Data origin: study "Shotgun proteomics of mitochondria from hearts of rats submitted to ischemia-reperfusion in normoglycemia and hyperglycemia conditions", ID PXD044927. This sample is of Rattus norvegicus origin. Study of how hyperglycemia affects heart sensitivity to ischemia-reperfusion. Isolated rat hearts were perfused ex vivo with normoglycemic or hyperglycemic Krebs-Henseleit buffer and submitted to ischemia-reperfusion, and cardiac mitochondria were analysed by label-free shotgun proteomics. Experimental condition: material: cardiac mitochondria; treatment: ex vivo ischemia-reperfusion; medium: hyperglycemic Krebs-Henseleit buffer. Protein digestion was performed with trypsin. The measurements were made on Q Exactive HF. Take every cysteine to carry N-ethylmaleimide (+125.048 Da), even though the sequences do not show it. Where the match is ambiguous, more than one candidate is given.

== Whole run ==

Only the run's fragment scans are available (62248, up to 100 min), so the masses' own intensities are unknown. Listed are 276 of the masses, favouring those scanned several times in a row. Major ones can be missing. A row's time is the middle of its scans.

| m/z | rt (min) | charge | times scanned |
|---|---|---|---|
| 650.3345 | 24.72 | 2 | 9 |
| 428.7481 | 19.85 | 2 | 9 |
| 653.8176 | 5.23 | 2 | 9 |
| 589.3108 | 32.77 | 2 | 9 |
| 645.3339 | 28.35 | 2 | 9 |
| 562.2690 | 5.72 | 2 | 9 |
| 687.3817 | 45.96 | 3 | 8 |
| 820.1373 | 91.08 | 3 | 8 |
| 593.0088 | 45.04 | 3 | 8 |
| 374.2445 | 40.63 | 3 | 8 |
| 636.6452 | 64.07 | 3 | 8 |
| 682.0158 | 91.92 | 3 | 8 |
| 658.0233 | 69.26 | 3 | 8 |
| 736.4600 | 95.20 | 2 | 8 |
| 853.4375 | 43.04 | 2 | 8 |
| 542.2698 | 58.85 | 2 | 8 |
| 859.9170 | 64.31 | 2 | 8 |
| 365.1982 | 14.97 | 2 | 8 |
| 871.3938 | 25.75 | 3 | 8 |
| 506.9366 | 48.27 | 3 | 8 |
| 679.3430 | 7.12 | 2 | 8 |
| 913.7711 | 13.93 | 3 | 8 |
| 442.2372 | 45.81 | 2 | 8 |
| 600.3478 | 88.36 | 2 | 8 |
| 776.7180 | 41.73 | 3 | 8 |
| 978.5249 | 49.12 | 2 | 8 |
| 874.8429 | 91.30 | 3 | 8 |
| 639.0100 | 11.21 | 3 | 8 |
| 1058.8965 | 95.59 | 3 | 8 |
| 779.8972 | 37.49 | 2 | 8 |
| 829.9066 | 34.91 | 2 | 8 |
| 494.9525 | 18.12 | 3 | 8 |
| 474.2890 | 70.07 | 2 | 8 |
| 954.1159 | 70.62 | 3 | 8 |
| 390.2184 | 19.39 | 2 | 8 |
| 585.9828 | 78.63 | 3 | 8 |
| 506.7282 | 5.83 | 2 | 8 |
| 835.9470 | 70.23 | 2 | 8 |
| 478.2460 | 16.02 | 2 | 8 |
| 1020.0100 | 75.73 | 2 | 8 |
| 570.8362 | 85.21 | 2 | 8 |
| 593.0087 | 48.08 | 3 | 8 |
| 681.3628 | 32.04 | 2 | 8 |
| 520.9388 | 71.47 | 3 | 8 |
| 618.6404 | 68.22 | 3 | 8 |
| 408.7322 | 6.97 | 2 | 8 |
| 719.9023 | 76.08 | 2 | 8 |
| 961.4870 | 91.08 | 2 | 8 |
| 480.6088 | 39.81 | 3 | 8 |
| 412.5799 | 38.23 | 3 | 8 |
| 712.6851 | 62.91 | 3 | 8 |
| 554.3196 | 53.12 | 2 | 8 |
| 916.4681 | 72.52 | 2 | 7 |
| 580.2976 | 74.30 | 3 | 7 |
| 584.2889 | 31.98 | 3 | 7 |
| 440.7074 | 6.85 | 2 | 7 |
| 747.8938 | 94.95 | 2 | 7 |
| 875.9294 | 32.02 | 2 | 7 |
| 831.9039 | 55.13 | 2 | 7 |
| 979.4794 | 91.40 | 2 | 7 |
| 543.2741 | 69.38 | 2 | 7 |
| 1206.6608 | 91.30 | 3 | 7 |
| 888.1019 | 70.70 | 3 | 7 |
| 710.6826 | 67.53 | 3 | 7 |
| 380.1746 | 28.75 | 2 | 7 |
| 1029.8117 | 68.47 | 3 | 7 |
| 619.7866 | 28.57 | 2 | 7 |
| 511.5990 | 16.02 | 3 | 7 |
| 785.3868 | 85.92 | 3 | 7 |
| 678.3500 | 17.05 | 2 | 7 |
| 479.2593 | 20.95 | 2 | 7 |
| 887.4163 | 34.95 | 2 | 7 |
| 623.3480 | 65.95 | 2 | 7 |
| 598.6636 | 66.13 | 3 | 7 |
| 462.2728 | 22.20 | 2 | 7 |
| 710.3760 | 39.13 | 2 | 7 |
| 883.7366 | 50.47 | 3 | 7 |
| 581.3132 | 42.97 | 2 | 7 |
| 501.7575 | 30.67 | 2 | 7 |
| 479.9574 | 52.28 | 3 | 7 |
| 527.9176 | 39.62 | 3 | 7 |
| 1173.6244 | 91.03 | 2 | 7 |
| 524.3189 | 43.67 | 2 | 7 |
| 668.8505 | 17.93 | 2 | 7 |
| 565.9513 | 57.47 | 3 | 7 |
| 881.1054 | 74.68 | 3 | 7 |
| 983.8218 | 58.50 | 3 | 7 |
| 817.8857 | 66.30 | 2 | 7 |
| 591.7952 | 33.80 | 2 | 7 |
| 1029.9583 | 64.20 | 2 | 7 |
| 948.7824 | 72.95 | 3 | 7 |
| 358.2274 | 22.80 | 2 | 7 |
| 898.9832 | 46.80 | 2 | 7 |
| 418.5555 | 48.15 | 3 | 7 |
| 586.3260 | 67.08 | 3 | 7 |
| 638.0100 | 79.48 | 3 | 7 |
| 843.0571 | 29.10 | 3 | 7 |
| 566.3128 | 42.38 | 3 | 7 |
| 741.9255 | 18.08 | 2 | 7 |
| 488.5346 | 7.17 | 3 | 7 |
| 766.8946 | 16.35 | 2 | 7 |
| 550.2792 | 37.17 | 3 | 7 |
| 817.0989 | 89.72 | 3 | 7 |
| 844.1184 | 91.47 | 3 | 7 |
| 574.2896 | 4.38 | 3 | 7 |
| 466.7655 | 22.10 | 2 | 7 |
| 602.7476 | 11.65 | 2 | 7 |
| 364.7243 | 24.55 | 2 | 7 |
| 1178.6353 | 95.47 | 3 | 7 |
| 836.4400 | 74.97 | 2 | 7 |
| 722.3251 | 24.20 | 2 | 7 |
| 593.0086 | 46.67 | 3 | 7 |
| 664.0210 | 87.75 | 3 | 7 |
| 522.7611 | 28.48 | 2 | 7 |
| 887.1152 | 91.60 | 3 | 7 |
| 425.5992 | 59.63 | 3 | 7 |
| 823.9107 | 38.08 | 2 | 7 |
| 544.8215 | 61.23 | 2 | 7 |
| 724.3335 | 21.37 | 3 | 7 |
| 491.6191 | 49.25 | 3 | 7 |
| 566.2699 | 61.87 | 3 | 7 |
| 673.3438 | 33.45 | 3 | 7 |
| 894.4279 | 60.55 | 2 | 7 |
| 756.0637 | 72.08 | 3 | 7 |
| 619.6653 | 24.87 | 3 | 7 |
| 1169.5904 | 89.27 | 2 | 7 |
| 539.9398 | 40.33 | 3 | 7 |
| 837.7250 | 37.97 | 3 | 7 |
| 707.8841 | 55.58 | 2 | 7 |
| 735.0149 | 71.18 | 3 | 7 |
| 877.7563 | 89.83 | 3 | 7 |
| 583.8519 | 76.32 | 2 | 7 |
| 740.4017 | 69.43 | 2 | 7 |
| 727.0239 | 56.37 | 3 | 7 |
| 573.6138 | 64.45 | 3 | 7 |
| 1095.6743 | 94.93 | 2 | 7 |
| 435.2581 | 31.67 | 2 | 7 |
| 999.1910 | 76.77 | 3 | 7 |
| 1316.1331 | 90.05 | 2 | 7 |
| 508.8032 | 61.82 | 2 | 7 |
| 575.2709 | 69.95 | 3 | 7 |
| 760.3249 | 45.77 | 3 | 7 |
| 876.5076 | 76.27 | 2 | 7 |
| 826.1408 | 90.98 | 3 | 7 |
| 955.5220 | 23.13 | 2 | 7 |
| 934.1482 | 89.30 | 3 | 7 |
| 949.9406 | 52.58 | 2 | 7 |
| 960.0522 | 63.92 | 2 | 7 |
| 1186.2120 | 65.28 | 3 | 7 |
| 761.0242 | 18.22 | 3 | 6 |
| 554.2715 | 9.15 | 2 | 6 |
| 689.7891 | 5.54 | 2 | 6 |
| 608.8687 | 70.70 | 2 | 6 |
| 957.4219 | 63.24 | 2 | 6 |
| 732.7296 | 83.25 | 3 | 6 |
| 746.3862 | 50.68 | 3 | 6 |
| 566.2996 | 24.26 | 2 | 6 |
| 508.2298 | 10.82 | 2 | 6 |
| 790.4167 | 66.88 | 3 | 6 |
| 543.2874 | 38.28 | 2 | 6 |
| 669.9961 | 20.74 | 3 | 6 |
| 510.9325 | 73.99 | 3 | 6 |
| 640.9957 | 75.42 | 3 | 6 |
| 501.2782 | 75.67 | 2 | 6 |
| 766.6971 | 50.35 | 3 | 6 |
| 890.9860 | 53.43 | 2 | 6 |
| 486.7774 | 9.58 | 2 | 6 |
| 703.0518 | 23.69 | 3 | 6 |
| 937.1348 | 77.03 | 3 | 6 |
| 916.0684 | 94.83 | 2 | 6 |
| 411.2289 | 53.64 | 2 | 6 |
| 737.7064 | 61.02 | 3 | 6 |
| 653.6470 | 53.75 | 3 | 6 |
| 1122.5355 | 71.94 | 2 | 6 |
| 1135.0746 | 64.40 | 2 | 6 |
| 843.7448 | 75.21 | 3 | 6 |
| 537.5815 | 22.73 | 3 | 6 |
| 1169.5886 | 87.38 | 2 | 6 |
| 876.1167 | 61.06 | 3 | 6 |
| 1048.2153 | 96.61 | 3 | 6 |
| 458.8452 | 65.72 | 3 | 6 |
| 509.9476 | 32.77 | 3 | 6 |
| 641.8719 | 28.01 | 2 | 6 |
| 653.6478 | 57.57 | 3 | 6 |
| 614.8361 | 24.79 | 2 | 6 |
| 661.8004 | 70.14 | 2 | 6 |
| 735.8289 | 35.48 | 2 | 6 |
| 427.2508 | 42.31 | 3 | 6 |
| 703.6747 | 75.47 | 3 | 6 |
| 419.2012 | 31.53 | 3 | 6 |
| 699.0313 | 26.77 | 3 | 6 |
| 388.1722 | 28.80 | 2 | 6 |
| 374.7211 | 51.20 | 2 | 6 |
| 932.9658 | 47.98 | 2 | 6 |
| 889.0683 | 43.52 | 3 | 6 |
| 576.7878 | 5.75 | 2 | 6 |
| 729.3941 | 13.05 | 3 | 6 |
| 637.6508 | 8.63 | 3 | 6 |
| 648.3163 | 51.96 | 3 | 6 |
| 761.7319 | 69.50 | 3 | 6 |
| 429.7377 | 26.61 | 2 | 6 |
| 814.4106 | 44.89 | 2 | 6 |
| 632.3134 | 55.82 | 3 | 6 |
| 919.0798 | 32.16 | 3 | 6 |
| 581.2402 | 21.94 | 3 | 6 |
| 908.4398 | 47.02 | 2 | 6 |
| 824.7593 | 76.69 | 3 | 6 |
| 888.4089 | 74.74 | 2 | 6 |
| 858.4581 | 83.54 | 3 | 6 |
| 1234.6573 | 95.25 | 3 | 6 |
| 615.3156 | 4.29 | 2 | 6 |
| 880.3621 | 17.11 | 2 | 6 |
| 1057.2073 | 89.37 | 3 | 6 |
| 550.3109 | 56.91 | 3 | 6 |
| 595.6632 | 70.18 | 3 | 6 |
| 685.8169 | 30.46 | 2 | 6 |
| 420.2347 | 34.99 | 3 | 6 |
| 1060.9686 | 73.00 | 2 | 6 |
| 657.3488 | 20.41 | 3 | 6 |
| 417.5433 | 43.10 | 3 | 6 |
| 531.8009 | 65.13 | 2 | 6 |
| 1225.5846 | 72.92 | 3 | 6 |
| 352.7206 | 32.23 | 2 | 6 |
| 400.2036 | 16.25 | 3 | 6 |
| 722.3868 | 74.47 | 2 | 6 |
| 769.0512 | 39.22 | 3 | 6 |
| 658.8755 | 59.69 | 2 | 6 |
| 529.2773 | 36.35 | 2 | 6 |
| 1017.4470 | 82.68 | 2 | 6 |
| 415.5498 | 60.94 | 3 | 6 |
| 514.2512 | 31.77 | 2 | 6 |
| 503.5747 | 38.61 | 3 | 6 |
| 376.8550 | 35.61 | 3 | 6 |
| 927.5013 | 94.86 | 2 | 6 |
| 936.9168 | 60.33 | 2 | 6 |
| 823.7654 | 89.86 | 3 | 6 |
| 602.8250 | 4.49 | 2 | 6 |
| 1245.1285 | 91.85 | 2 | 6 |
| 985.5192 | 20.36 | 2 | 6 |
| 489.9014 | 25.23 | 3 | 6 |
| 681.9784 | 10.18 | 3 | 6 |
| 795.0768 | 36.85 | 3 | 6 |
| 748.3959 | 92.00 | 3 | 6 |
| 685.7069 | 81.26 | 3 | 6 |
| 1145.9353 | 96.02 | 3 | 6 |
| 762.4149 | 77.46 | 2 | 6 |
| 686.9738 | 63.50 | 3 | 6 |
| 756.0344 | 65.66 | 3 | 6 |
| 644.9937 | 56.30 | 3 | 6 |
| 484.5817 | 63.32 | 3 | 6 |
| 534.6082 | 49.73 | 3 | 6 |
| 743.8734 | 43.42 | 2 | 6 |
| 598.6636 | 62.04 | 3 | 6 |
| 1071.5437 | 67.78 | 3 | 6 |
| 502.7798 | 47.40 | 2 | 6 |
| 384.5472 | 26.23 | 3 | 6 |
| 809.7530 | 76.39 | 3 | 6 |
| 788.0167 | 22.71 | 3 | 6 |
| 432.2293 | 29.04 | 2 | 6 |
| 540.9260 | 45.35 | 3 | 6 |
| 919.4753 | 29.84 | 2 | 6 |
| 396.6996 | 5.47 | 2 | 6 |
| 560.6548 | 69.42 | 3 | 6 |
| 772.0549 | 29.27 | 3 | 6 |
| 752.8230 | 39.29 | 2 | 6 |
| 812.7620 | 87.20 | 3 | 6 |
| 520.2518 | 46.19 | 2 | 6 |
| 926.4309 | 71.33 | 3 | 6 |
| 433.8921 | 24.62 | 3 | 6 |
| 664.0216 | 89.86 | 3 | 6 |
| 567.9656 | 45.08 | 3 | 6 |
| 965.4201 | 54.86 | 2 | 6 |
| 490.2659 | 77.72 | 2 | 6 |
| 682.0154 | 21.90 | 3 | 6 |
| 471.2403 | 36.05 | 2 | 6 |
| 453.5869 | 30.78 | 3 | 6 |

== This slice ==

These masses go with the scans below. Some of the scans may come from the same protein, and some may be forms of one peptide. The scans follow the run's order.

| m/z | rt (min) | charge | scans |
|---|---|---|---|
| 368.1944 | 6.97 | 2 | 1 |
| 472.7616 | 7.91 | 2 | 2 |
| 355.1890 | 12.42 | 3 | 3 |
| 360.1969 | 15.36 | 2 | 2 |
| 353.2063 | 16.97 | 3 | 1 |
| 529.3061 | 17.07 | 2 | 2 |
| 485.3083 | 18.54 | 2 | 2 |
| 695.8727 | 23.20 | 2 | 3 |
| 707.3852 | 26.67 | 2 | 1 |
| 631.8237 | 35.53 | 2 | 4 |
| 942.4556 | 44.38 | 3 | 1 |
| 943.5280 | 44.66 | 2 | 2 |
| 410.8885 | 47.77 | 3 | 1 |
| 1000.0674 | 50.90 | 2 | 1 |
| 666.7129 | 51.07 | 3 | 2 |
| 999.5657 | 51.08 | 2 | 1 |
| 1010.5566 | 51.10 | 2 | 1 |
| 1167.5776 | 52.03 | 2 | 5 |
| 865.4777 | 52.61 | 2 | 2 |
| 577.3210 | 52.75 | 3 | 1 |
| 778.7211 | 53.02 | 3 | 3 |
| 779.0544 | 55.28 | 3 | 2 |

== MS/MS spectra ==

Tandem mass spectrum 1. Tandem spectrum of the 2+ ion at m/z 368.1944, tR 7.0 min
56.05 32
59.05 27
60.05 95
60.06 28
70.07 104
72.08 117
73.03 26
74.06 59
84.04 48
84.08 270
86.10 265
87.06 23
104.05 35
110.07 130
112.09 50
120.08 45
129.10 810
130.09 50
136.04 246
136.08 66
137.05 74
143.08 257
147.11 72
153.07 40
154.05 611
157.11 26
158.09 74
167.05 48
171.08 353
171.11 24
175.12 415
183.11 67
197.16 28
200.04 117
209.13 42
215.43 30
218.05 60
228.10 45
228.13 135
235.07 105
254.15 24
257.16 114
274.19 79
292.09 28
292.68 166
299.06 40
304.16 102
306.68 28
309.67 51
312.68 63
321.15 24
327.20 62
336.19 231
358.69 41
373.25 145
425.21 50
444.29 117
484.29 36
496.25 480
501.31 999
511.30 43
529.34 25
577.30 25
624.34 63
Candidates:
* SM[Oxidation]GAVVR [almost certain, 99%]
Annotated peaks: [(60.05, "a1"), (72.08, "imm. V"), (104.05, "imm. M"), (112.09, "imm. R-NH3"), (157.11, "y1-H2O"), (158.09, "y1-NH3"), (171.08, "b2-CH4SO"), (175.12, "y1"), (228.10, "b3-CH4SO"), (228.13, "internal GAV"), (235.07, "b2"), (257.16, "y2-NH3"), (274.19, "y2"), (292.09, "b3"), (336.19, "parent-CH4SO^2"), (373.25, "y3"), (444.29, "y4"), (484.29, "y5-NH3"), (501.31, "y5")]

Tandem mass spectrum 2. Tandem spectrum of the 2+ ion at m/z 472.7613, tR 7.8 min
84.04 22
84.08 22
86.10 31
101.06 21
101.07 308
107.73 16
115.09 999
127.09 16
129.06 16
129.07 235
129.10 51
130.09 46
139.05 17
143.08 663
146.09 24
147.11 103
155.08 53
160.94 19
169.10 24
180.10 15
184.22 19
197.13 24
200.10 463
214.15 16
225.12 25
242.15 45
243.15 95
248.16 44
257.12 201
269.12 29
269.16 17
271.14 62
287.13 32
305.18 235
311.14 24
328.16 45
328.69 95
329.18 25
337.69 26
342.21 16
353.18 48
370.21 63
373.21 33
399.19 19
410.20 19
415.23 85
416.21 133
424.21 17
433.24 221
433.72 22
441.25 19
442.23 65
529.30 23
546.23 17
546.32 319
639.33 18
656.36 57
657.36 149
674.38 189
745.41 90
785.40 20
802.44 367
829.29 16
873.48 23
Candidates:
* AAGAQIQGTK [almost certain, 99%]
Annotated peaks: [(84.04, "imm. Q-NH3"), (84.08, "imm. K-NH3"), (86.10, "imm. L/I"), (101.07, "imm. Q"), (115.09, "a2"), (129.07, "internal AG"), (129.10, "y1-H2O"), (130.09, "y1-NH3"), (143.08, "b2"), (147.11, "y1"), (200.10, "b3"), (214.15, "internal QI-CO"), (242.15, "internal QI"), (243.15, "a4"), (248.16, "y2"), (257.12, "internal GAQ"), (269.12, "internal QGT-H2O"), (271.14, "b4"), (287.13, "internal QGT"), (305.18, "y3"), (328.16, "internal AGAQ"), (328.69, "y6-H2O^2"), (329.18, "y6-NH3^2"), (337.69, "y6^2"), (370.21, "internal QIQ"), (373.21, "y7^2"), (399.19, "b5"), (415.23, "y4-H2O"), (416.21, "y4-NH3"), (433.24, "y4"), (529.30, "y5-NH3"), (546.32, "y5"), (657.36, "y6-NH3"), (674.38, "y6"), (745.41, "y7"), (802.44, "y8"), (873.48, "y9")]

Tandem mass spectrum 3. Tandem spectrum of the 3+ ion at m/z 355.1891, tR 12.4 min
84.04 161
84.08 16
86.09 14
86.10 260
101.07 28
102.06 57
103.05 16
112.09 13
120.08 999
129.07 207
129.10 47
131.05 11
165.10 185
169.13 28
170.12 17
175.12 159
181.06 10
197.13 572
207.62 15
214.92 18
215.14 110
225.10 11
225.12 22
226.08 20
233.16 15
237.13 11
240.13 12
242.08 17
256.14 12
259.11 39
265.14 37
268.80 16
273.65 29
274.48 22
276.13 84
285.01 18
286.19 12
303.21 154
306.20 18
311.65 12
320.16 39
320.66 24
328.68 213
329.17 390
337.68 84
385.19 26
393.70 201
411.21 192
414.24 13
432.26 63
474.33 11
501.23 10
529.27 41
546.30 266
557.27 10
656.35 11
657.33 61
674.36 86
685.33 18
Candidates:
* EIFQNEKR [almost certain, 99%]
Annotated peaks: [(84.04, "imm. E-H2O"), (84.08, "imm. K-NH3"), (86.10, "imm. L/I"), (101.07, "imm. Q"), (102.06, "a1"), (112.09, "imm. R-NH3"), (120.08, "imm. F"), (175.12, "y1"), (207.62, "y3-H2O^2"), (215.14, "a2"), (225.12, "b2-H2O"), (265.14, "y4-NH3^2"), (273.65, "y4^2"), (274.48, "y6^3"), (276.13, "internal FQ"), (286.19, "y2-NH3"), (303.21, "y2"), (328.68, "y5-H2O^2"), (329.17, "y5-NH3^2"), (337.68, "y5^2"), (411.21, "y6^2"), (414.24, "y3-H2O"), (432.26, "y3"), (501.23, "b4-NH3"), (529.27, "y4-NH3"), (546.30, "y4"), (656.35, "y5-H2O"), (657.33, "y5-NH3"), (674.36, "y5")]

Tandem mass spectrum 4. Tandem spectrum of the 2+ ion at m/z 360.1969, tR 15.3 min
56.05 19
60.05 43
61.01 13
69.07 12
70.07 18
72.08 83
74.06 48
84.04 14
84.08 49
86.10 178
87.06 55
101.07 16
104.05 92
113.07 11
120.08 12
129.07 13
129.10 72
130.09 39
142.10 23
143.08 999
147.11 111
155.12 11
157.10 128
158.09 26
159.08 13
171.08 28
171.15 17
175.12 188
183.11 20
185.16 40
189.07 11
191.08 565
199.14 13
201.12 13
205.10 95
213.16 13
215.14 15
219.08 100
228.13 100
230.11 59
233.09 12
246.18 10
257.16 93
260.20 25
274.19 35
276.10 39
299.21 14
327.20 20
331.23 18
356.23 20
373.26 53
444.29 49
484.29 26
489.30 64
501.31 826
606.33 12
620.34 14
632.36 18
Compared with scan 1, this peptide measures about 15.99 Da lighter. Shared peaks include scan 1's y1, y2, y3, y4 and y5. Shifted by that mass: scan 1's b2 to 219.08, b3 to 276.10.
Candidates:
* SMGAVVR [almost certain, 99%]
Annotated peaks: [(60.05, "a1"), (72.08, "imm. V"), (101.07, "internal GA-CO"), (104.05, "imm. M"), (129.07, "internal GA"), (158.09, "y1-NH3"), (171.15, "internal VV-CO"), (175.12, "y1"), (189.07, "internal MG"), (191.08, "a2"), (199.14, "internal VV"), (219.08, "b2"), (228.13, "internal GAV"), (257.16, "y2-NH3"), (274.19, "y2"), (276.10, "b3"), (327.20, "internal GAVV"), (356.23, "y3-NH3"), (373.26, "y3"), (444.29, "y4"), (484.29, "y5-NH3"), (501.31, "y5"), (632.36, "y6")]

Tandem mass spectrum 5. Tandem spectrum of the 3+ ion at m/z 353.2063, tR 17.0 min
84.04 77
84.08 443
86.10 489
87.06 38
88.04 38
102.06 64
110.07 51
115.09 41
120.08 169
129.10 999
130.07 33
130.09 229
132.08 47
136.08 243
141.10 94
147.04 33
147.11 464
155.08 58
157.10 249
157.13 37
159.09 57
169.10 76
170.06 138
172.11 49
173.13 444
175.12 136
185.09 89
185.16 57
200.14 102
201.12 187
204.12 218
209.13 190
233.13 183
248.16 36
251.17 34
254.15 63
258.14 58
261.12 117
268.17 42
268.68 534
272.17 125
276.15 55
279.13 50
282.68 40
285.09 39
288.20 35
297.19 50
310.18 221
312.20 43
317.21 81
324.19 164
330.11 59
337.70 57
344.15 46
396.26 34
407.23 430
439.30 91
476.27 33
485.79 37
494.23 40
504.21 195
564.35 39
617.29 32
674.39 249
Candidates:
* SPAKPGIPYK [almost certain, 99%]
Annotated peaks: [(84.08, "imm. K-NH3"), (86.10, "imm. L/I"), (129.10, "y1-H2O"), (130.09, "y1-NH3"), (136.08, "imm. Y"), (147.11, "y1"), (157.10, "a2"), (185.09, "b2"), (204.12, "y3^2"), (268.17, "y7^3"), (297.19, "internal PAK"), (310.18, "y2"), (324.19, "y9^3"), (337.70, "y6^2"), (396.26, "internal KPGI"), (407.23, "y3"), (485.79, "y9^2"), (564.35, "internal PAKPGI"), (674.39, "y6")]

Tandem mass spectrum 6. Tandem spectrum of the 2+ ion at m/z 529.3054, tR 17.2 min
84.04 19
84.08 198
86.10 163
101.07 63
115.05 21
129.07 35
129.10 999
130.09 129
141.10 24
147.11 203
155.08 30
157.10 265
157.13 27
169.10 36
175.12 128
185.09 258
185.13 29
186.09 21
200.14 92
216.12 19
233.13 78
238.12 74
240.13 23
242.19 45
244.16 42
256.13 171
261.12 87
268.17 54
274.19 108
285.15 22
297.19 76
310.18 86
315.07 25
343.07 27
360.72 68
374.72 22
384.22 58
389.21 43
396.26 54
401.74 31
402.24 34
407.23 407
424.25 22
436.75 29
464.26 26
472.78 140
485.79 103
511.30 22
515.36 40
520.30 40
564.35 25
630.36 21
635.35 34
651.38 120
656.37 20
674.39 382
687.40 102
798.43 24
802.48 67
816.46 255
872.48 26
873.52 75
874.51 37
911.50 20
Same neutral mass as scan 5, at another charge and at about the same time. Shared peaks include that scan's b2, y1, y2, y3, y6 and y9^2.
Candidates:
* SPAKPGIPYK [almost certain, 99%]
Annotated peaks: [(84.08, "imm. K-NH3"), (86.10, "imm. L/I"), (129.10, "y1-H2O"), (130.09, "y1-NH3"), (141.10, "internal PA-CO"), (147.11, "y1"), (155.08, "internal PG"), (157.10, "a2"), (169.10, "internal PA"), (185.09, "b2"), (200.14, "internal AK"), (233.13, "internal PY-CO"), (238.12, "b3-H2O"), (256.13, "b3"), (261.12, "internal PY"), (268.17, "internal PGI"), (297.19, "internal PAK"), (310.18, "y2"), (374.72, "b8^2"), (384.22, "b4"), (396.26, "internal KPGI"), (407.23, "y3"), (485.79, "y9^2"), (564.35, "internal PAKPGI"), (651.38, "b7"), (674.39, "y6"), (802.48, "y7"), (873.52, "y8"), (911.50, "b9")]

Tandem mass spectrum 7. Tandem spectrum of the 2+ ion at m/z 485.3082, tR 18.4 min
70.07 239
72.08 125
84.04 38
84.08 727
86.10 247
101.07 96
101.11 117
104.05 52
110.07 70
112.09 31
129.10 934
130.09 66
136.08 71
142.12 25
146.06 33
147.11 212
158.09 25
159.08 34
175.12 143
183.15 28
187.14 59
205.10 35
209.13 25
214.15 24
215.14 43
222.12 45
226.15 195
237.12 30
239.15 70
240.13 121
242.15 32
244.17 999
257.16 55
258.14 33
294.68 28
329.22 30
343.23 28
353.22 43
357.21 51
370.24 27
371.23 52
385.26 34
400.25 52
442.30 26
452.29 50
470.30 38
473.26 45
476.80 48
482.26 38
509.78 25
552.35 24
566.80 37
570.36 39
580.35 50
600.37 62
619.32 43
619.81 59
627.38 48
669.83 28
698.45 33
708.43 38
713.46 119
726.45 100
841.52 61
Candidates:
* KQLTVGVPK [almost certain, 99%]
Annotated peaks: [(70.07, "imm. P"), (72.08, "imm. V"), (84.04, "imm. Q-NH3"), (84.08, "imm. K-NH3"), (86.10, "imm. L/I"), (101.07, "imm. Q"), (101.11, "a1"), (129.10, "y1-H2O"), (130.09, "y1-NH3"), (147.11, "y1"), (187.14, "internal LT-CO"), (214.15, "internal QL-CO"), (215.14, "internal LT"), (226.15, "y2-H2O"), (239.15, "b2-H2O"), (240.13, "b2-NH3"), (242.15, "internal QL"), (244.17, "y2"), (257.16, "b2"), (258.14, "internal TVG"), (343.23, "y3"), (353.22, "b3-NH3"), (357.21, "internal TVGV"), (370.24, "b3"), (371.23, "internal LTVG"), (400.25, "y4"), (476.80, "parent-NH3^2"), (552.35, "b5-H2O"), (570.36, "b5"), (600.37, "y6"), (627.38, "b6"), (698.45, "a7"), (708.43, "b7-H2O"), (713.46, "y7"), (726.45, "b7"), (841.52, "y8")]

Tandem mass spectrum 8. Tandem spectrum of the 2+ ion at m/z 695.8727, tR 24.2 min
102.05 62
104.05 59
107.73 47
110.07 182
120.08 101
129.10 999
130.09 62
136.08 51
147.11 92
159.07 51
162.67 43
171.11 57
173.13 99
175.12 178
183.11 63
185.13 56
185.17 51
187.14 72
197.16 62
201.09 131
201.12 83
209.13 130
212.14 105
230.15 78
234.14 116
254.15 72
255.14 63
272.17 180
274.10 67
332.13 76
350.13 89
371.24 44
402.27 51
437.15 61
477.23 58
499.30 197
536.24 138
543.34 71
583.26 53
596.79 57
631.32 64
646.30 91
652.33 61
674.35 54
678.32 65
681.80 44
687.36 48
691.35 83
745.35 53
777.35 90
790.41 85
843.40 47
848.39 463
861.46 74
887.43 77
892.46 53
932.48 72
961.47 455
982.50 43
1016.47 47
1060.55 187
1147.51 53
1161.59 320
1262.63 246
Candidates:
* KTTVLAM[Dioxidation]DQVPR [highly likely, 85%]
* other [less likely, 15%]
Annotated peaks: [(104.05, "imm. M"), (175.12, "y1"), (212.14, "b2-H2O"), (230.15, "b2"), (255.14, "y2-NH3"), (272.17, "y2"), (371.24, "y3"), (499.30, "y4"), (543.34, "b5"), (687.36, "parent-NH3^2"), (777.35, "y6"), (848.39, "y7"), (892.46, "b8"), (961.47, "y8"), (1060.55, "y9"), (1161.59, "y10"), (1262.63, "y11")]

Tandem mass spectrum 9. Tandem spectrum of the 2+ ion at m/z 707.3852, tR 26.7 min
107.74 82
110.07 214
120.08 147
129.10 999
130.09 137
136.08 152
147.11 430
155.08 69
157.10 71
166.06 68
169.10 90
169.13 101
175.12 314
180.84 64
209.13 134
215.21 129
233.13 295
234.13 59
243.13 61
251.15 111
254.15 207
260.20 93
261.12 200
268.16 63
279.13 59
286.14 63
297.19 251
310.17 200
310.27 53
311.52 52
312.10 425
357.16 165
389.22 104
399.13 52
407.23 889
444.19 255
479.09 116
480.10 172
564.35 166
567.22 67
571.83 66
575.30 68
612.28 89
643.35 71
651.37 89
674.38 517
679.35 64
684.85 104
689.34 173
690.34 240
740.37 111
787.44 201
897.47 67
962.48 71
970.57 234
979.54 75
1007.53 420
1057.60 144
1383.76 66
Against scan 5, the neutral mass is about 356.16 Da heavier. Recurring here: that scan's y1, y2, y3 and y6.
Candidates:
* CKSPAKPGIPYK [almost certain, 99%]
Annotated peaks: [(129.10, "y1-H2O"), (130.09, "y1-NH3"), (136.08, "imm. Y"), (147.11, "y1"), (268.16, "internal PGI"), (297.19, "internal PAK"), (310.17, "y2"), (357.16, "b2"), (389.22, "y3-H2O"), (407.23, "y3"), (444.19, "b3"), (564.35, "internal PAKPGI"), (612.28, "b5"), (674.38, "y6"), (740.37, "b6"), (970.57, "y9"), (979.54, "a9"), (1007.53, "b9"), (1057.60, "y10")]

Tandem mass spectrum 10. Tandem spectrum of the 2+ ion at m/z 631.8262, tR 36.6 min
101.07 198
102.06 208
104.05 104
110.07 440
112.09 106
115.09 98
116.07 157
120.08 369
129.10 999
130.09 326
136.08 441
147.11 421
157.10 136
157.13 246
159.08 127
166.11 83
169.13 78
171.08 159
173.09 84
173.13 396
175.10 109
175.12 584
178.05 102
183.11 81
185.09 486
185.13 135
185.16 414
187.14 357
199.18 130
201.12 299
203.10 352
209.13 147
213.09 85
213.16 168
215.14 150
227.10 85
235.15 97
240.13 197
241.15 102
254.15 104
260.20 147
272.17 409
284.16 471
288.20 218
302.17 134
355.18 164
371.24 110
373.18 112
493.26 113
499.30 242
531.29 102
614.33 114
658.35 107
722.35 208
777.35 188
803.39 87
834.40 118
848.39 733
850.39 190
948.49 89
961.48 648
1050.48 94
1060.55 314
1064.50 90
Compared with scan 8, this peptide measures about 128.09 Da lighter. Recurring here: scan 8's y1, y2, y3, y4, y6, y7, y8 and y9.
Candidates:
* TTVLAM[Dioxidation]DQVPR [highly likely, 90%]
Annotated peaks: [(101.07, "imm. Q"), (104.05, "imm. M"), (112.09, "imm. R-NH3"), (175.12, "y1"), (185.09, "b2-H2O"), (203.10, "b2"), (272.17, "y2"), (284.16, "b3-H2O"), (302.17, "b3"), (371.24, "y3"), (499.30, "y4"), (777.35, "y6"), (848.39, "y7"), (961.48, "y8"), (1060.55, "y9")]

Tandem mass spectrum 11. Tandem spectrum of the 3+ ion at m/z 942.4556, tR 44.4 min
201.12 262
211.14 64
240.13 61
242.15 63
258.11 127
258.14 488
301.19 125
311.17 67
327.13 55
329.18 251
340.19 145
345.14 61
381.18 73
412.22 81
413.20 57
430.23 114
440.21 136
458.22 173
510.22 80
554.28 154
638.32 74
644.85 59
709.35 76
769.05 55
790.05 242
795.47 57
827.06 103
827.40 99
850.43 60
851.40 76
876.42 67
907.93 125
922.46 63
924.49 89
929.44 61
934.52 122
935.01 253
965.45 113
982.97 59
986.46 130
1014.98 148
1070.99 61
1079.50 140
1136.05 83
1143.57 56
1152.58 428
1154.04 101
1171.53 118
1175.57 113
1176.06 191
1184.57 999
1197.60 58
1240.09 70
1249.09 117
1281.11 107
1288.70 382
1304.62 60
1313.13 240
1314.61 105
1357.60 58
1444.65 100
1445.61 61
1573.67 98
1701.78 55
Candidates:
* SLGAEPLEVDLKESGEGQGGYAKEM[Oxidation]SK [almost certain, 99%]
Annotated peaks: [(201.12, "b2"), (211.14, "internal PL"), (240.13, "b3-H2O"), (242.15, "internal LGA"), (258.11, "internal GAE"), (258.14, "b3"), (301.19, "a4"), (311.17, "b4-H2O"), (329.18, "b4"), (340.19, "internal EPL"), (381.18, "y3"), (430.23, "a5"), (440.21, "b5-H2O"), (458.22, "b5"), (510.22, "y4"), (554.28, "internal PLEVD"), (638.32, "y5"), (709.35, "y6"), (851.40, "y16^2"), (907.93, "y17^2"), (922.46, "y9-CH4SO"), (929.44, "y8"), (965.45, "y18^2"), (986.46, "y9"), (1014.98, "y19^2"), (1070.99, "y20-NH3^2"), (1079.50, "y20^2"), (1136.05, "y21^2"), (1152.58, "y22-CH4SO^2"), (1171.53, "y11"), (1175.57, "y22-H2O^2"), (1176.06, "y22-NH3^2"), (1184.57, "y22^2"), (1240.09, "y23-H2O^2"), (1249.09, "y23^2"), (1304.62, "y25-NH3^2"), (1313.13, "y25^2"), (1357.60, "y13"), (1444.65, "y14"), (1573.67, "y15"), (1701.78, "y16")]

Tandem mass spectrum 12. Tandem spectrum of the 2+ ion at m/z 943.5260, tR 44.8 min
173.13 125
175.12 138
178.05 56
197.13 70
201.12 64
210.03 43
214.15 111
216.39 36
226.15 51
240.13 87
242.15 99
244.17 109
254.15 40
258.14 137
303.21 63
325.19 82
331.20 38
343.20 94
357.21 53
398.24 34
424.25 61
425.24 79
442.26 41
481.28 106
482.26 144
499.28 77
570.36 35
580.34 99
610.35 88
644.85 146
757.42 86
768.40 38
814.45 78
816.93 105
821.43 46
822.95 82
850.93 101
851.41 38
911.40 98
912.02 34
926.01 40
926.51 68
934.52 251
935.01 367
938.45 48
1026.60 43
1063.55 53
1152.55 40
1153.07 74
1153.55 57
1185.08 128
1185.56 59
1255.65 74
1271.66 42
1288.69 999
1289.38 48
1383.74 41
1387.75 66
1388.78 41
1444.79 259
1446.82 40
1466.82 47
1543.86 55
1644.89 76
Candidates:
* QLTVGVPKEIFQNEKR [almost certain, 99%]
Annotated peaks: [(173.13, "internal TV-CO"), (175.12, "y1"), (197.13, "internal VP"), (201.12, "internal TV"), (214.15, "a2"), (226.15, "internal PK"), (240.13, "internal KE-H2O"), (242.15, "b2"), (254.15, "internal GVP"), (258.14, "internal KE"), (303.21, "y2"), (325.19, "b3-H2O"), (343.20, "b3"), (357.21, "internal TVGV"), (424.25, "b4-H2O"), (425.24, "b4-NH3"), (442.26, "b4"), (481.28, "b5-H2O"), (482.26, "b5-NH3"), (499.28, "b5"), (580.34, "b6-H2O"), (644.85, "y10^2"), (814.45, "y14-NH3^2"), (821.43, "y6"), (822.95, "y14^2"), (934.52, "y7"), (935.01, "parent-NH3^2"), (1063.55, "y8"), (1271.66, "y10-NH3"), (1288.69, "y10"), (1387.75, "y11"), (1444.79, "y12"), (1543.86, "y13"), (1644.89, "y14")]

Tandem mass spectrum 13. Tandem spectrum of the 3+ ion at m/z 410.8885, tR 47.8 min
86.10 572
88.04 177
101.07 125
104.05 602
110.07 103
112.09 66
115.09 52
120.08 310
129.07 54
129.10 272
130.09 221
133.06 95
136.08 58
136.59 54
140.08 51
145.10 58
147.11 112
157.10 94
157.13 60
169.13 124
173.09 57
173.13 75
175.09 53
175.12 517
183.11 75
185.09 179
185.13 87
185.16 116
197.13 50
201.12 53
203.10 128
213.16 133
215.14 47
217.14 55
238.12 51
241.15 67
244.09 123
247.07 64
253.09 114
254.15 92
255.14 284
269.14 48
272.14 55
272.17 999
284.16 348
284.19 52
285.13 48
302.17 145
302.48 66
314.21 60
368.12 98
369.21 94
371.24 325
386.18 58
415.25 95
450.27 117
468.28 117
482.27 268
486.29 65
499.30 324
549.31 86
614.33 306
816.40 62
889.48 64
Against scan 10, this peptide measures about 31.99 Da lighter. The peaks in common include scan 10's b2, b3, y1, y2, y3 and y4. Moved by the same mass: that scan's y7 to 816.40.
Candidates:
* TTVLAMDQVPR [almost certain, 99%]
Annotated peaks: [(86.10, "imm. L/I"), (88.04, "imm. D"), (101.07, "imm. Q"), (104.05, "imm. M"), (112.09, "imm. R-NH3"), (136.59, "y2^2"), (157.13, "internal LA-CO"), (169.13, "internal VP-CO"), (173.13, "internal TV-CO"), (175.12, "y1"), (183.11, "internal TV-H2O"), (185.09, "b2-H2O"), (185.13, "internal LA"), (185.16, "internal VL-CO"), (197.13, "internal VP"), (201.12, "internal TV"), (203.10, "b2"), (213.16, "internal VL"), (244.09, "internal DQ"), (247.07, "internal MD"), (255.14, "y2-NH3"), (272.17, "y2"), (284.16, "b3-H2O"), (302.17, "b3"), (314.21, "internal TVL"), (371.24, "y3"), (415.25, "b4"), (468.28, "b5-H2O"), (482.27, "y4-NH3"), (486.29, "b5"), (499.30, "y4"), (614.33, "y5"), (816.40, "y7")]

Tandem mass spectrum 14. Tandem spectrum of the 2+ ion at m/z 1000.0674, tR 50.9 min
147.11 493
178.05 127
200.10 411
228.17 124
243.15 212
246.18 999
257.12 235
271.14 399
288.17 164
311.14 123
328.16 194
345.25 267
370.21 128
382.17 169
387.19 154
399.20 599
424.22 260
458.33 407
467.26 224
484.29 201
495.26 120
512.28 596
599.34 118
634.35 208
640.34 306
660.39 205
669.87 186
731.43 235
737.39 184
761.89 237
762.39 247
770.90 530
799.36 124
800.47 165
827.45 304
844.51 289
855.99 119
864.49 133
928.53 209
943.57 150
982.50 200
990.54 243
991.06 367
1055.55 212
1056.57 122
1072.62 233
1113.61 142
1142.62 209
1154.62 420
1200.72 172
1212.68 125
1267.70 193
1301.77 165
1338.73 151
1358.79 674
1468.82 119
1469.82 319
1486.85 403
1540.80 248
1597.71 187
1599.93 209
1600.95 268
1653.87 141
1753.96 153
Candidates:
* AAGAQIQGTKEVLASDLVVK with an M+1 precursor [almost certain, 99%]
Annotated peaks: [(147.11, "y1"), (200.10, "b3"), (228.17, "y2-H2O"), (243.15, "a4"), (246.18, "y2"), (257.12, "internal GAQ"), (271.14, "b4"), (328.16, "internal AGAQ"), (345.25, "y3"), (370.21, "internal QIQ"), (382.17, "b5-NH3"), (387.19, "internal LASD"), (399.20, "b5"), (458.33, "y4"), (484.29, "a6"), (495.26, "b6-NH3"), (512.28, "b6"), (634.35, "b13^2"), (640.34, "b7"), (660.39, "y6"), (669.87, "b14^2"), (731.43, "y7"), (761.89, "b16-H2O^2"), (762.39, "b16-NH3^2"), (770.90, "b16^2"), (800.47, "y15^2"), (827.45, "b17^2"), (844.51, "y8"), (855.99, "y16-NH3^2"), (864.49, "y16^2"), (928.53, "y18^2"), (943.57, "y9"), (991.06, "parent-NH3^2"), (1055.55, "b11"), (1072.62, "y10"), (1154.62, "b12"), (1200.72, "y11"), (1267.70, "b13"), (1301.77, "y12"), (1338.73, "b14"), (1358.79, "y13"), (1468.82, "y14-H2O"), (1469.82, "y14-NH3"), (1486.85, "y14"), (1540.80, "b16"), (1599.93, "y15"), (1653.87, "b17")]

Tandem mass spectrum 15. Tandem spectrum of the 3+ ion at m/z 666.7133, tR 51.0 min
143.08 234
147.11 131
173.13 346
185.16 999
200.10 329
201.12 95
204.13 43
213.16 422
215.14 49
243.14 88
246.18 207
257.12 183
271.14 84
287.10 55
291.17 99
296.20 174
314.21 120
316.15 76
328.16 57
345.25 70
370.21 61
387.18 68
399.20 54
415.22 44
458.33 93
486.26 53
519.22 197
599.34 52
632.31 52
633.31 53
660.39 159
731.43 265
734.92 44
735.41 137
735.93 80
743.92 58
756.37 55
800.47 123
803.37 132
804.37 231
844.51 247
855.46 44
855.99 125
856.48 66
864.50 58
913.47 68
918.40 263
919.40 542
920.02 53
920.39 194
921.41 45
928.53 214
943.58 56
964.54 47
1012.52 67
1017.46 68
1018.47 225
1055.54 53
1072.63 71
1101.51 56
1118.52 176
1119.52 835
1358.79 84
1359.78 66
Against scan 2, this peptide measures about 1053.61 Da heavier. The peaks in common include scan 2's b2, b3, b4, b5 and y1. Shifted by that mass, divided by the ion's charge: that scan's y3 to 1358.79 (y13 here), y6^2 to 864.50 (y16^2 here).
Candidates:
* AAGAQIQGTKEVLASDLVVK [almost certain, 99%]
Annotated peaks: [(143.08, "b2"), (147.11, "y1"), (173.13, "y3^2"), (200.10, "b3"), (243.14, "a4"), (246.18, "y2"), (257.12, "internal GAQ"), (271.14, "b4"), (316.15, "internal SDL"), (328.16, "internal AGAQ"), (345.25, "y3"), (370.21, "internal QIQ"), (387.18, "internal LASD"), (399.20, "b5"), (415.22, "internal SDLV"), (458.33, "y4"), (660.39, "y6"), (731.43, "y7"), (734.92, "y14-H2O^2"), (735.41, "y14-NH3^2"), (743.92, "y14^2"), (800.47, "y15^2"), (844.51, "y8"), (855.99, "y16-NH3^2"), (864.50, "y16^2"), (920.02, "y18-NH3^2"), (928.53, "y18^2"), (943.58, "y9"), (1055.54, "b11"), (1072.63, "y10"), (1358.79, "y13")]
Another precursor seems to contribute: VITVDGNICSGK, charge 2, m/z 665.84; its peaks: y2 204.13, b2 213.16, y3 291.17, b3 314.21, y4 519.22, y5 632.31, y7 803.37, y8 918.40, y10 1118.52

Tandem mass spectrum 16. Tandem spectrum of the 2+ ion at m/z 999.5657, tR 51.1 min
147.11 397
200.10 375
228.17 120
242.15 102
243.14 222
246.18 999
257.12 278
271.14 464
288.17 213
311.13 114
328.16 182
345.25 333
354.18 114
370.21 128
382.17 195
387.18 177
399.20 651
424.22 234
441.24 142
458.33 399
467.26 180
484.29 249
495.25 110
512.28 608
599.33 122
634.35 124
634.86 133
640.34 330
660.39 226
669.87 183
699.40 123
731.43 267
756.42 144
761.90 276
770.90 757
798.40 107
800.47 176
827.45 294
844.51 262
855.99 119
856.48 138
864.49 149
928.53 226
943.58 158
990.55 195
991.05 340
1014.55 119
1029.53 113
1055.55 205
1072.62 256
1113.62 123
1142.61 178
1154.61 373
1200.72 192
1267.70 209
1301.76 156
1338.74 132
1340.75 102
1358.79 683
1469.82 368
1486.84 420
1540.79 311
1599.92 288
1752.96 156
The same neutral mass as scan 15, at another charge and at about the same time. Recurring here: scan 15's y7, y8, y9, y10, y13, y15^2, y16^2 and y18^2.
Candidates:
* AAGAQIQGTKEVLASDLVVK [almost certain, 99%]
Annotated peaks: [(147.11, "y1"), (200.10, "b3"), (228.17, "y2-H2O"), (242.15, "internal QI"), (243.14, "a4"), (246.18, "y2"), (257.12, "internal GAQ"), (271.14, "b4"), (328.16, "internal AGAQ"), (345.25, "y3"), (370.21, "internal QIQ"), (382.17, "b5-NH3"), (387.18, "internal LASD"), (399.20, "b5"), (441.24, "internal AQIQ"), (458.33, "y4"), (484.29, "a6"), (495.25, "b6-NH3"), (512.28, "b6"), (634.35, "b13^2"), (634.86, "b13^2 13C"), (640.34, "b7"), (660.39, "y6"), (669.87, "b14^2"), (731.43, "y7"), (761.90, "b16-H2O^2"), (770.90, "b16^2"), (798.40, "b9"), (800.47, "y15^2"), (827.45, "b17^2"), (844.51, "y8"), (855.99, "y16-NH3^2"), (856.48, "y16-NH3^2 13C"), (864.49, "y16^2"), (928.53, "y18^2"), (943.58, "y9"), (990.55, "parent-H2O^2"), (991.05, "parent-NH3^2"), (1055.55, "b11"), (1072.62, "y10"), (1154.61, "b12"), (1200.72, "y11"), (1267.70, "b13"), (1301.76, "y12"), (1338.74, "b14"), (1358.79, "y13"), (1469.82, "y14-NH3"), (1486.84, "y14"), (1540.79, "b16"), (1599.92, "y15"), (1752.96, "b18")]

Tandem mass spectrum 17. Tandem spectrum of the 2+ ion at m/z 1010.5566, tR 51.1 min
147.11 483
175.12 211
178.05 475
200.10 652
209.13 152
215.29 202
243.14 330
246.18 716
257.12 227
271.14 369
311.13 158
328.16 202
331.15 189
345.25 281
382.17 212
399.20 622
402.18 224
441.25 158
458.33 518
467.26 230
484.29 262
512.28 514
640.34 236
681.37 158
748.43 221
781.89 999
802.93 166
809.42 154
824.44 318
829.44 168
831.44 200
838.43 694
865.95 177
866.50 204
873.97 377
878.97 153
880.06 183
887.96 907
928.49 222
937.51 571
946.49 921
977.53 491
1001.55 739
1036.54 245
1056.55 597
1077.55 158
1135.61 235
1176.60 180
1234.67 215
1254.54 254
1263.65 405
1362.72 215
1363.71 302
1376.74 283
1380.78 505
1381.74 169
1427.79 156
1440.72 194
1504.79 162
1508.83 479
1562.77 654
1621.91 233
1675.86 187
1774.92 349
Compared with scan 15, this peptide measures about 21.98 Da heavier. Recurring here: that scan's b3, b4, b5, y1, y2, y3 and y4. Shifted by that mass: that scan's b11 to 1077.55, y13 to 1380.78.
Candidates:
* AAGAQIQGTKEVLASDLVVK, carrying a sodium ion in place of a proton (+21.982 Da) at an undetermined site [highly likely, 90%]
Annotated peaks: [(147.11, "y1"), (200.10, "b3"), (243.14, "a4"), (246.18, "y2"), (257.12, "internal GAQ"), (271.14, "b4"), (328.16, "internal AGAQ"), (345.25, "y3"), (382.17, "b5-NH3"), (399.20, "b5"), (441.25, "internal AQIQ"), (458.33, "y4"), (484.29, "a6"), (512.28, "b6"), (640.34, "b7"), (781.89, "b16^2"), (829.44, "b17-H2O^2"), (838.43, "b17^2"), (866.50, "y16-H2O^2"), (878.97, "b18-H2O^2"), (887.96, "b18^2"), (928.49, "b19-H2O^2"), (937.51, "b19^2"), (1001.55, "parent-H2O^2"), (1077.55, "b11"), (1176.60, "b12"), (1380.78, "y13"), (1508.83, "y14"), (1562.77, "b16"), (1621.91, "y15"), (1675.86, "b17"), (1774.92, "b18")]

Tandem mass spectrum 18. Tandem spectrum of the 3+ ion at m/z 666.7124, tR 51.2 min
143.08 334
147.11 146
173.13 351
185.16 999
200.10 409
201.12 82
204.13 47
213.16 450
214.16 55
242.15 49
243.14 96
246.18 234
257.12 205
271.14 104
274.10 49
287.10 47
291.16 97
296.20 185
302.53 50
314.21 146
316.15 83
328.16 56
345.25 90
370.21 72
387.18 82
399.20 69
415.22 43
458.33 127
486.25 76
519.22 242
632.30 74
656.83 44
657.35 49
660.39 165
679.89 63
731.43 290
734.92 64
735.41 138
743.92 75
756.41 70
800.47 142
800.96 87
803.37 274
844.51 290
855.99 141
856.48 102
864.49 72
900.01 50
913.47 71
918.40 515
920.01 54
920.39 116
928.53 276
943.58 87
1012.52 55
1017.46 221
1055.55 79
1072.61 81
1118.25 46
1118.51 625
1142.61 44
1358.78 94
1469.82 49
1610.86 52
Same neutral mass as scan 16, at another charge and at about the same time. Recurring here: that scan's y7, y8, y9, y10, y13, y15^2, y16^2 and y18^2.
Candidates:
* AAGAQIQGTKEVLASDLVVK [almost certain, 99%]
Annotated peaks: [(143.08, "b2"), (147.11, "y1"), (173.13, "y3^2"), (200.10, "b3"), (242.15, "internal QI"), (243.14, "a4"), (246.18, "y2"), (257.12, "internal GAQ"), (271.14, "b4"), (274.10, "internal ASD"), (316.15, "internal SDL"), (328.16, "internal AGAQ"), (345.25, "y3"), (370.21, "internal QIQ"), (387.18, "internal LASD"), (399.20, "b5"), (458.33, "y4"), (660.39, "y6"), (679.89, "y13^2"), (731.43, "y7"), (734.92, "y14-H2O^2"), (735.41, "y14-NH3^2"), (743.92, "y14^2"), (800.47, "y15^2"), (844.51, "y8"), (864.49, "y16^2"), (900.01, "y17^2"), (920.01, "y18-NH3^2"), (928.53, "y18^2"), (943.58, "y9"), (1055.55, "b11"), (1072.61, "y10"), (1358.78, "y13"), (1469.82, "y14-NH3")]
Another precursor seems to contribute: VITVDGNICSGK, charge 2, m/z 665.84; its peaks: y2 204.13, b2 213.16, y3 291.16, b3 314.21, y4 519.22, y5 632.30, y7 803.37, y8 918.40, y9 1017.46, y10 1118.51

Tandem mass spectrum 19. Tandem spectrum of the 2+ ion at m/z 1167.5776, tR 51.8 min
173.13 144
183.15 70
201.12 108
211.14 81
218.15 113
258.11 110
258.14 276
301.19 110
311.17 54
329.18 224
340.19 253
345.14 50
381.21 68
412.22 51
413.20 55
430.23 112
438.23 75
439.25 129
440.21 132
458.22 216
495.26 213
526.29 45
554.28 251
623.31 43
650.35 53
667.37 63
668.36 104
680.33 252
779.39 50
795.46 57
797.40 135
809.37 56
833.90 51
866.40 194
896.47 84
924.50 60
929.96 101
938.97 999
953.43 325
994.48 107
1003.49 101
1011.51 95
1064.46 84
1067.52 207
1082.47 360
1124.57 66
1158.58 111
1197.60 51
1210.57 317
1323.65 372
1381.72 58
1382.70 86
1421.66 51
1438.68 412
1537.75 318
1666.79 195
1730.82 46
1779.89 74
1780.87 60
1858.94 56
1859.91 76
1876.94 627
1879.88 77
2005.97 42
Relative to scan 11, the neutral mass is about 491.20 Da lighter. Recurring here: that scan's b2, b3, b4 and b5. Shifted by that mass: that scan's y6 to 218.15 (y2 here), y8 to 438.23 (y4 here), y9 to 495.26 (y5 here), y11 to 680.33 (y7 here), y13 to 866.40 (y9 here).
Candidates:
* SLGAEPLEVDLKESGEGQGGYAK [almost certain, 99%]
Annotated peaks: [(173.13, "a2"), (183.15, "internal PL-CO"), (201.12, "b2"), (211.14, "internal PL"), (218.15, "y2"), (258.11, "internal GAE"), (258.14, "b3"), (301.19, "a4"), (311.17, "b4-H2O"), (329.18, "b4"), (340.19, "internal EPL"), (381.21, "y3"), (430.23, "a5"), (438.23, "y4"), (439.25, "internal PLEV"), (440.21, "b5-H2O"), (458.22, "b5"), (495.26, "y5"), (554.28, "internal PLEVD"), (623.31, "y6"), (650.35, "b7-H2O"), (667.37, "internal PLEVDL"), (668.36, "b7"), (680.33, "y7"), (779.39, "b8-H2O"), (797.40, "b8"), (809.37, "y8"), (833.90, "y16^2"), (866.40, "y9"), (896.47, "b9"), (929.96, "y18-H2O^2"), (938.97, "y18^2"), (953.43, "y10"), (994.48, "y19-H2O^2"), (1003.49, "y19^2"), (1064.46, "y11-H2O"), (1067.52, "y21^2"), (1082.47, "y11"), (1158.58, "parent-H2O^2"), (1210.57, "y12"), (1323.65, "y13"), (1381.72, "b13"), (1421.66, "y14-NH3"), (1438.68, "y14"), (1537.75, "y15"), (1666.79, "y16"), (1859.91, "y18-NH3"), (1879.88, "b19-NH3"), (2005.97, "y19")]

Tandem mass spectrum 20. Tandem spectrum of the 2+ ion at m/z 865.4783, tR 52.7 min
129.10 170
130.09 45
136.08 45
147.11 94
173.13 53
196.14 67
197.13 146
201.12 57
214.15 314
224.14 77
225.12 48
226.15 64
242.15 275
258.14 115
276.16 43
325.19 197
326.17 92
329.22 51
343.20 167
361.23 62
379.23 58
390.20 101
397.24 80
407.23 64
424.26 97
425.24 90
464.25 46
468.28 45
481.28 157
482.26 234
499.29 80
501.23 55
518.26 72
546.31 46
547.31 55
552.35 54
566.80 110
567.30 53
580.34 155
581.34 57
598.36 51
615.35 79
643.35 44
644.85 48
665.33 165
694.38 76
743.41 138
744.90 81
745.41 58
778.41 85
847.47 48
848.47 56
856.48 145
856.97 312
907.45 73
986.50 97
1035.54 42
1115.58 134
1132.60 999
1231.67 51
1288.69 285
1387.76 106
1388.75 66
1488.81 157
Against scan 12, this peptide measures about 156.10 Da lighter. Recurring here: scan 12's b2, b3 and b5. Shifted by that mass: that scan's y2 to 147.11 (y1 here), y6 to 665.33 (y5 here), y7 to 778.41 (y6 here), y8 to 907.45 (y7 here), y10 to 1132.60 (y9 here).
Candidates:
* QLTVGVPKEIFQNEK [almost certain, 99%]
Annotated peaks: [(129.10, "y1-H2O"), (130.09, "y1-NH3"), (147.11, "y1"), (173.13, "internal TV-CO"), (197.13, "internal VP"), (201.12, "internal TV"), (214.15, "a2"), (224.14, "b2-H2O"), (225.12, "b2-NH3"), (226.15, "internal PK"), (242.15, "b2"), (258.14, "y2-H2O"), (276.16, "y2"), (325.19, "b3-H2O"), (326.17, "b3-NH3"), (343.20, "b3"), (390.20, "y3"), (424.26, "b4-H2O"), (425.24, "b4-NH3"), (468.28, "internal PKEI"), (481.28, "b5-H2O"), (482.26, "b5-NH3"), (499.29, "b5"), (501.23, "y4-NH3"), (518.26, "y4"), (566.80, "y9^2"), (580.34, "b6-H2O"), (598.36, "b6"), (615.35, "internal PKEIF"), (644.85, "y11^2"), (665.33, "y5"), (694.38, "y12^2"), (743.41, "internal PKEIFQ"), (744.90, "y13^2"), (778.41, "y6"), (856.48, "parent-H2O^2"), (856.97, "parent-NH3^2"), (907.45, "y7"), (1035.54, "y8"), (1115.58, "y9-NH3"), (1132.60, "y9"), (1231.67, "y10"), (1288.69, "y11"), (1387.76, "y12"), (1488.81, "y13")]

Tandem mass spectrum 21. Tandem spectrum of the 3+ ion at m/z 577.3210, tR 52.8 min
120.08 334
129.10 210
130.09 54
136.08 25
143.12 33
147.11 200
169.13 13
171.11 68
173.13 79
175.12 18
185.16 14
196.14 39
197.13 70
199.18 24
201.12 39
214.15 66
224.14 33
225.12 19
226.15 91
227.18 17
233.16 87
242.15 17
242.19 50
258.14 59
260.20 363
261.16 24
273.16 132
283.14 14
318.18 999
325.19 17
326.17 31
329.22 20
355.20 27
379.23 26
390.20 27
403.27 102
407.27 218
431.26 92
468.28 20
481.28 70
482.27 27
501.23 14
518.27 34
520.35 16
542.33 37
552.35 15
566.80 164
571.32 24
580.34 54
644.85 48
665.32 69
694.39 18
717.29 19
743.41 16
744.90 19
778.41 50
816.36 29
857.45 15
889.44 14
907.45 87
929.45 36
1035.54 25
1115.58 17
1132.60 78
The same neutral mass as scan 20, at another charge and at about the same time. Recurring here: scan 20's y6, y7, y8, y9, y9^2, y11^2, y12^2 and y13^2.
Candidates:
* QLTVGVPKEIFQNEK [almost certain, 99%]
Annotated peaks: [(120.08, "imm. F"), (129.10, "y1-H2O"), (130.09, "y1-NH3"), (147.11, "y1"), (214.15, "a2"), (224.14, "b2-H2O"), (225.12, "b2-NH3"), (242.15, "b2"), (258.14, "y2-H2O"), (325.19, "b3-H2O"), (326.17, "b3-NH3"), (355.20, "internal PKE"), (390.20, "y3"), (468.28, "internal PKEI"), (481.28, "b5-H2O"), (501.23, "y4-NH3"), (566.80, "y9^2"), (571.32, "parent-H2O^3"), (580.34, "b6-H2O"), (644.85, "y11^2"), (665.32, "y5"), (694.39, "y12^2"), (743.41, "internal PKEIFQ"), (744.90, "y13^2"), (778.41, "y6"), (889.44, "y7-H2O"), (907.45, "y7"), (1035.54, "y8"), (1132.60, "y9")]

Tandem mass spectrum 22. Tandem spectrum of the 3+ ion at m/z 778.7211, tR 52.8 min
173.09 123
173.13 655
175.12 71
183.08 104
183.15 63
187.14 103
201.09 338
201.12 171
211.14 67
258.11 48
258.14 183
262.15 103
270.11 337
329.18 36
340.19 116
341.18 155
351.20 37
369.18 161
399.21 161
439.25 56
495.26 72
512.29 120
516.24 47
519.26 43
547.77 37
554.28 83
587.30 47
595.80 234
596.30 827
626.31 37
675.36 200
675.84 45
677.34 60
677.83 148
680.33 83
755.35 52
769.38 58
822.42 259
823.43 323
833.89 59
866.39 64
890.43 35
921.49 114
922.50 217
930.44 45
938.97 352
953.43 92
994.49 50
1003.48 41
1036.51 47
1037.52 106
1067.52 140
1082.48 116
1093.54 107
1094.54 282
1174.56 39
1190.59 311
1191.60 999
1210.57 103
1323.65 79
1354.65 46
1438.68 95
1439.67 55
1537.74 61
The same neutral mass as scan 19, at another charge. Recurring here: scan 19's y12, y13, y14, y15, y16^2, y18^2, y19^2 and y21^2.
Candidates:
* SLGAEPLEVDLKESGEGQGGYAK [almost certain, 99%]
Annotated peaks: [(173.13, "a2"), (201.12, "b2"), (258.11, "internal GAE"), (258.14, "b3"), (329.18, "b4"), (340.19, "internal EPL"), (439.25, "internal PLEV"), (495.26, "y5"), (554.28, "internal PLEVD"), (680.33, "y7"), (769.38, "y15^2"), (833.89, "y16^2"), (866.39, "y9"), (890.43, "y17^2"), (930.44, "y18-NH3^2"), (938.97, "y18^2"), (953.43, "y10"), (994.49, "y19-H2O^2"), (1003.48, "y19^2"), (1067.52, "y21^2"), (1082.48, "y11"), (1094.54, "b22^2"), (1210.57, "y12"), (1323.65, "y13"), (1438.68, "y14"), (1537.74, "y15")]

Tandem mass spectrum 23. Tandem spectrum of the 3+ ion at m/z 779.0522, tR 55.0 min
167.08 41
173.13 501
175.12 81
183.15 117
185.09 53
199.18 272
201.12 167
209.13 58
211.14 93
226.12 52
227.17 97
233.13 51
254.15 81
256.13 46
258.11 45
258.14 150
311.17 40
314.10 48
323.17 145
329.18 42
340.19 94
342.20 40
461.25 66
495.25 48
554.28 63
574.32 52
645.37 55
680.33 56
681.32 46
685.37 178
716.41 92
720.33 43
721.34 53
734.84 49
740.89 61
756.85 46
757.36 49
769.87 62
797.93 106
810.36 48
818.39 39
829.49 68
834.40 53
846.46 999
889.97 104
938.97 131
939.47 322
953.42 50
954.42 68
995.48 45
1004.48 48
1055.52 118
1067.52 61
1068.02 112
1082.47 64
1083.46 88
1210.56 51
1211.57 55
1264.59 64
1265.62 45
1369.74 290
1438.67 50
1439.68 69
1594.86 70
Against scan 22, the neutral mass is about 0.99 Da heavier. The peaks in common include that scan's b2, b3, b4 and y5. Shifted by that mass: that scan's y7 to 681.32, y10 to 954.42, y11 to 1083.46, y12 to 1211.57, y14 to 1439.68.
Candidates:
* SLGAEPLEVDLKESGEGQ[Deamidated]GGYAK [highly likely, 95%]
Annotated peaks: [(173.13, "a2"), (201.12, "b2"), (258.11, "internal GAE"), (258.14, "b3"), (311.17, "b4-H2O"), (329.18, "b4"), (340.19, "internal EPL"), (342.20, "internal LEV"), (495.25, "y5"), (554.28, "internal PLEVD"), (681.32, "y7"), (720.33, "y14^2"), (769.87, "y15^2"), (810.36, "y8"), (834.40, "y16^2"), (939.47, "y18^2"), (954.42, "y10"), (995.48, "y19-NH3^2"), (1068.02, "y21^2"), (1083.46, "y11"), (1211.57, "y12"), (1439.68, "y14")]

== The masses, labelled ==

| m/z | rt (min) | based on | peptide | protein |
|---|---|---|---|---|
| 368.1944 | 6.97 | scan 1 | SM[Oxidation]GAVVR | Nnt |
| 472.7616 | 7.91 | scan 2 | AAGAQIQGTK | Nnt |
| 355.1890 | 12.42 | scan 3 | EIFQNEKR | Nnt |
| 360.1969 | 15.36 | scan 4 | SMGAVVR | Nnt |
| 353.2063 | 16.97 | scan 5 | SPAKPGIPYK | Nnt |
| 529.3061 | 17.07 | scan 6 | SPAKPGIPYK | Nnt |
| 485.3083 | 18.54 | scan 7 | KQLTVGVPK | Nnt |
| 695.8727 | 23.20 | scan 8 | KTTVLAM[Dioxidation]DQVPR | Nnt |
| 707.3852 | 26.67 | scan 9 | CKSPAKPGIPYK | Nnt |
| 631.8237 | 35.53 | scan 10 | TTVLAM[Dioxidation]DQVPR | Nnt |
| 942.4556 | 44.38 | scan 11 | SLGAEPLEVDLKESGEGQGGYAKEM[Oxidation]SK | Nnt |
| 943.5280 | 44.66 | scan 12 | QLTVGVPKEIFQNEKR | Nnt |
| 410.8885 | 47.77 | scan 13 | TTVLAMDQVPR | Nnt |
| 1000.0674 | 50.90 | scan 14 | AAGAQIQGTKEVLASDLVVK with an M+1 precursor | Nnt |
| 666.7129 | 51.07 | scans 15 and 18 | AAGAQIQGTKEVLASDLVVK | Nnt |
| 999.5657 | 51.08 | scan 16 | AAGAQIQGTKEVLASDLVVK | Nnt |
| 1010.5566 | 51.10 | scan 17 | AAGAQIQGTKEVLASDLVVK + a sodium ion in place of a proton (+21.982 Da) (site open) | Nnt |
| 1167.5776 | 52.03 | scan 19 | SLGAEPLEVDLKESGEGQGGYAK | Nnt |
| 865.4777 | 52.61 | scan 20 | QLTVGVPKEIFQNEK | Nnt |
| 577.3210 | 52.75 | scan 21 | QLTVGVPKEIFQNEK | Nnt |
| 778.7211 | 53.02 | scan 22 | SLGAEPLEVDLKESGEGQGGYAK | Nnt |
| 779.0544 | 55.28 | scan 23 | SLGAEPLEVDLKESGEGQ[Deamidated]GGYAK | Nnt |

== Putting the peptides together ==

- Scans 1, 2, 3, 4, 5, 6, 7, 8, 9, 10, 11, 12, 13, 14, 15, 16, 17, 18, 19, 20, 21, 22 and 23: 13 peptides of proton-translocating NAD(P)(+) transhydrogenase (Nnt, A0A8I6A0P0). These scans cover residues 99-126, 163-182, 226-237, 303-309 and 323-349 of its 1141 residues.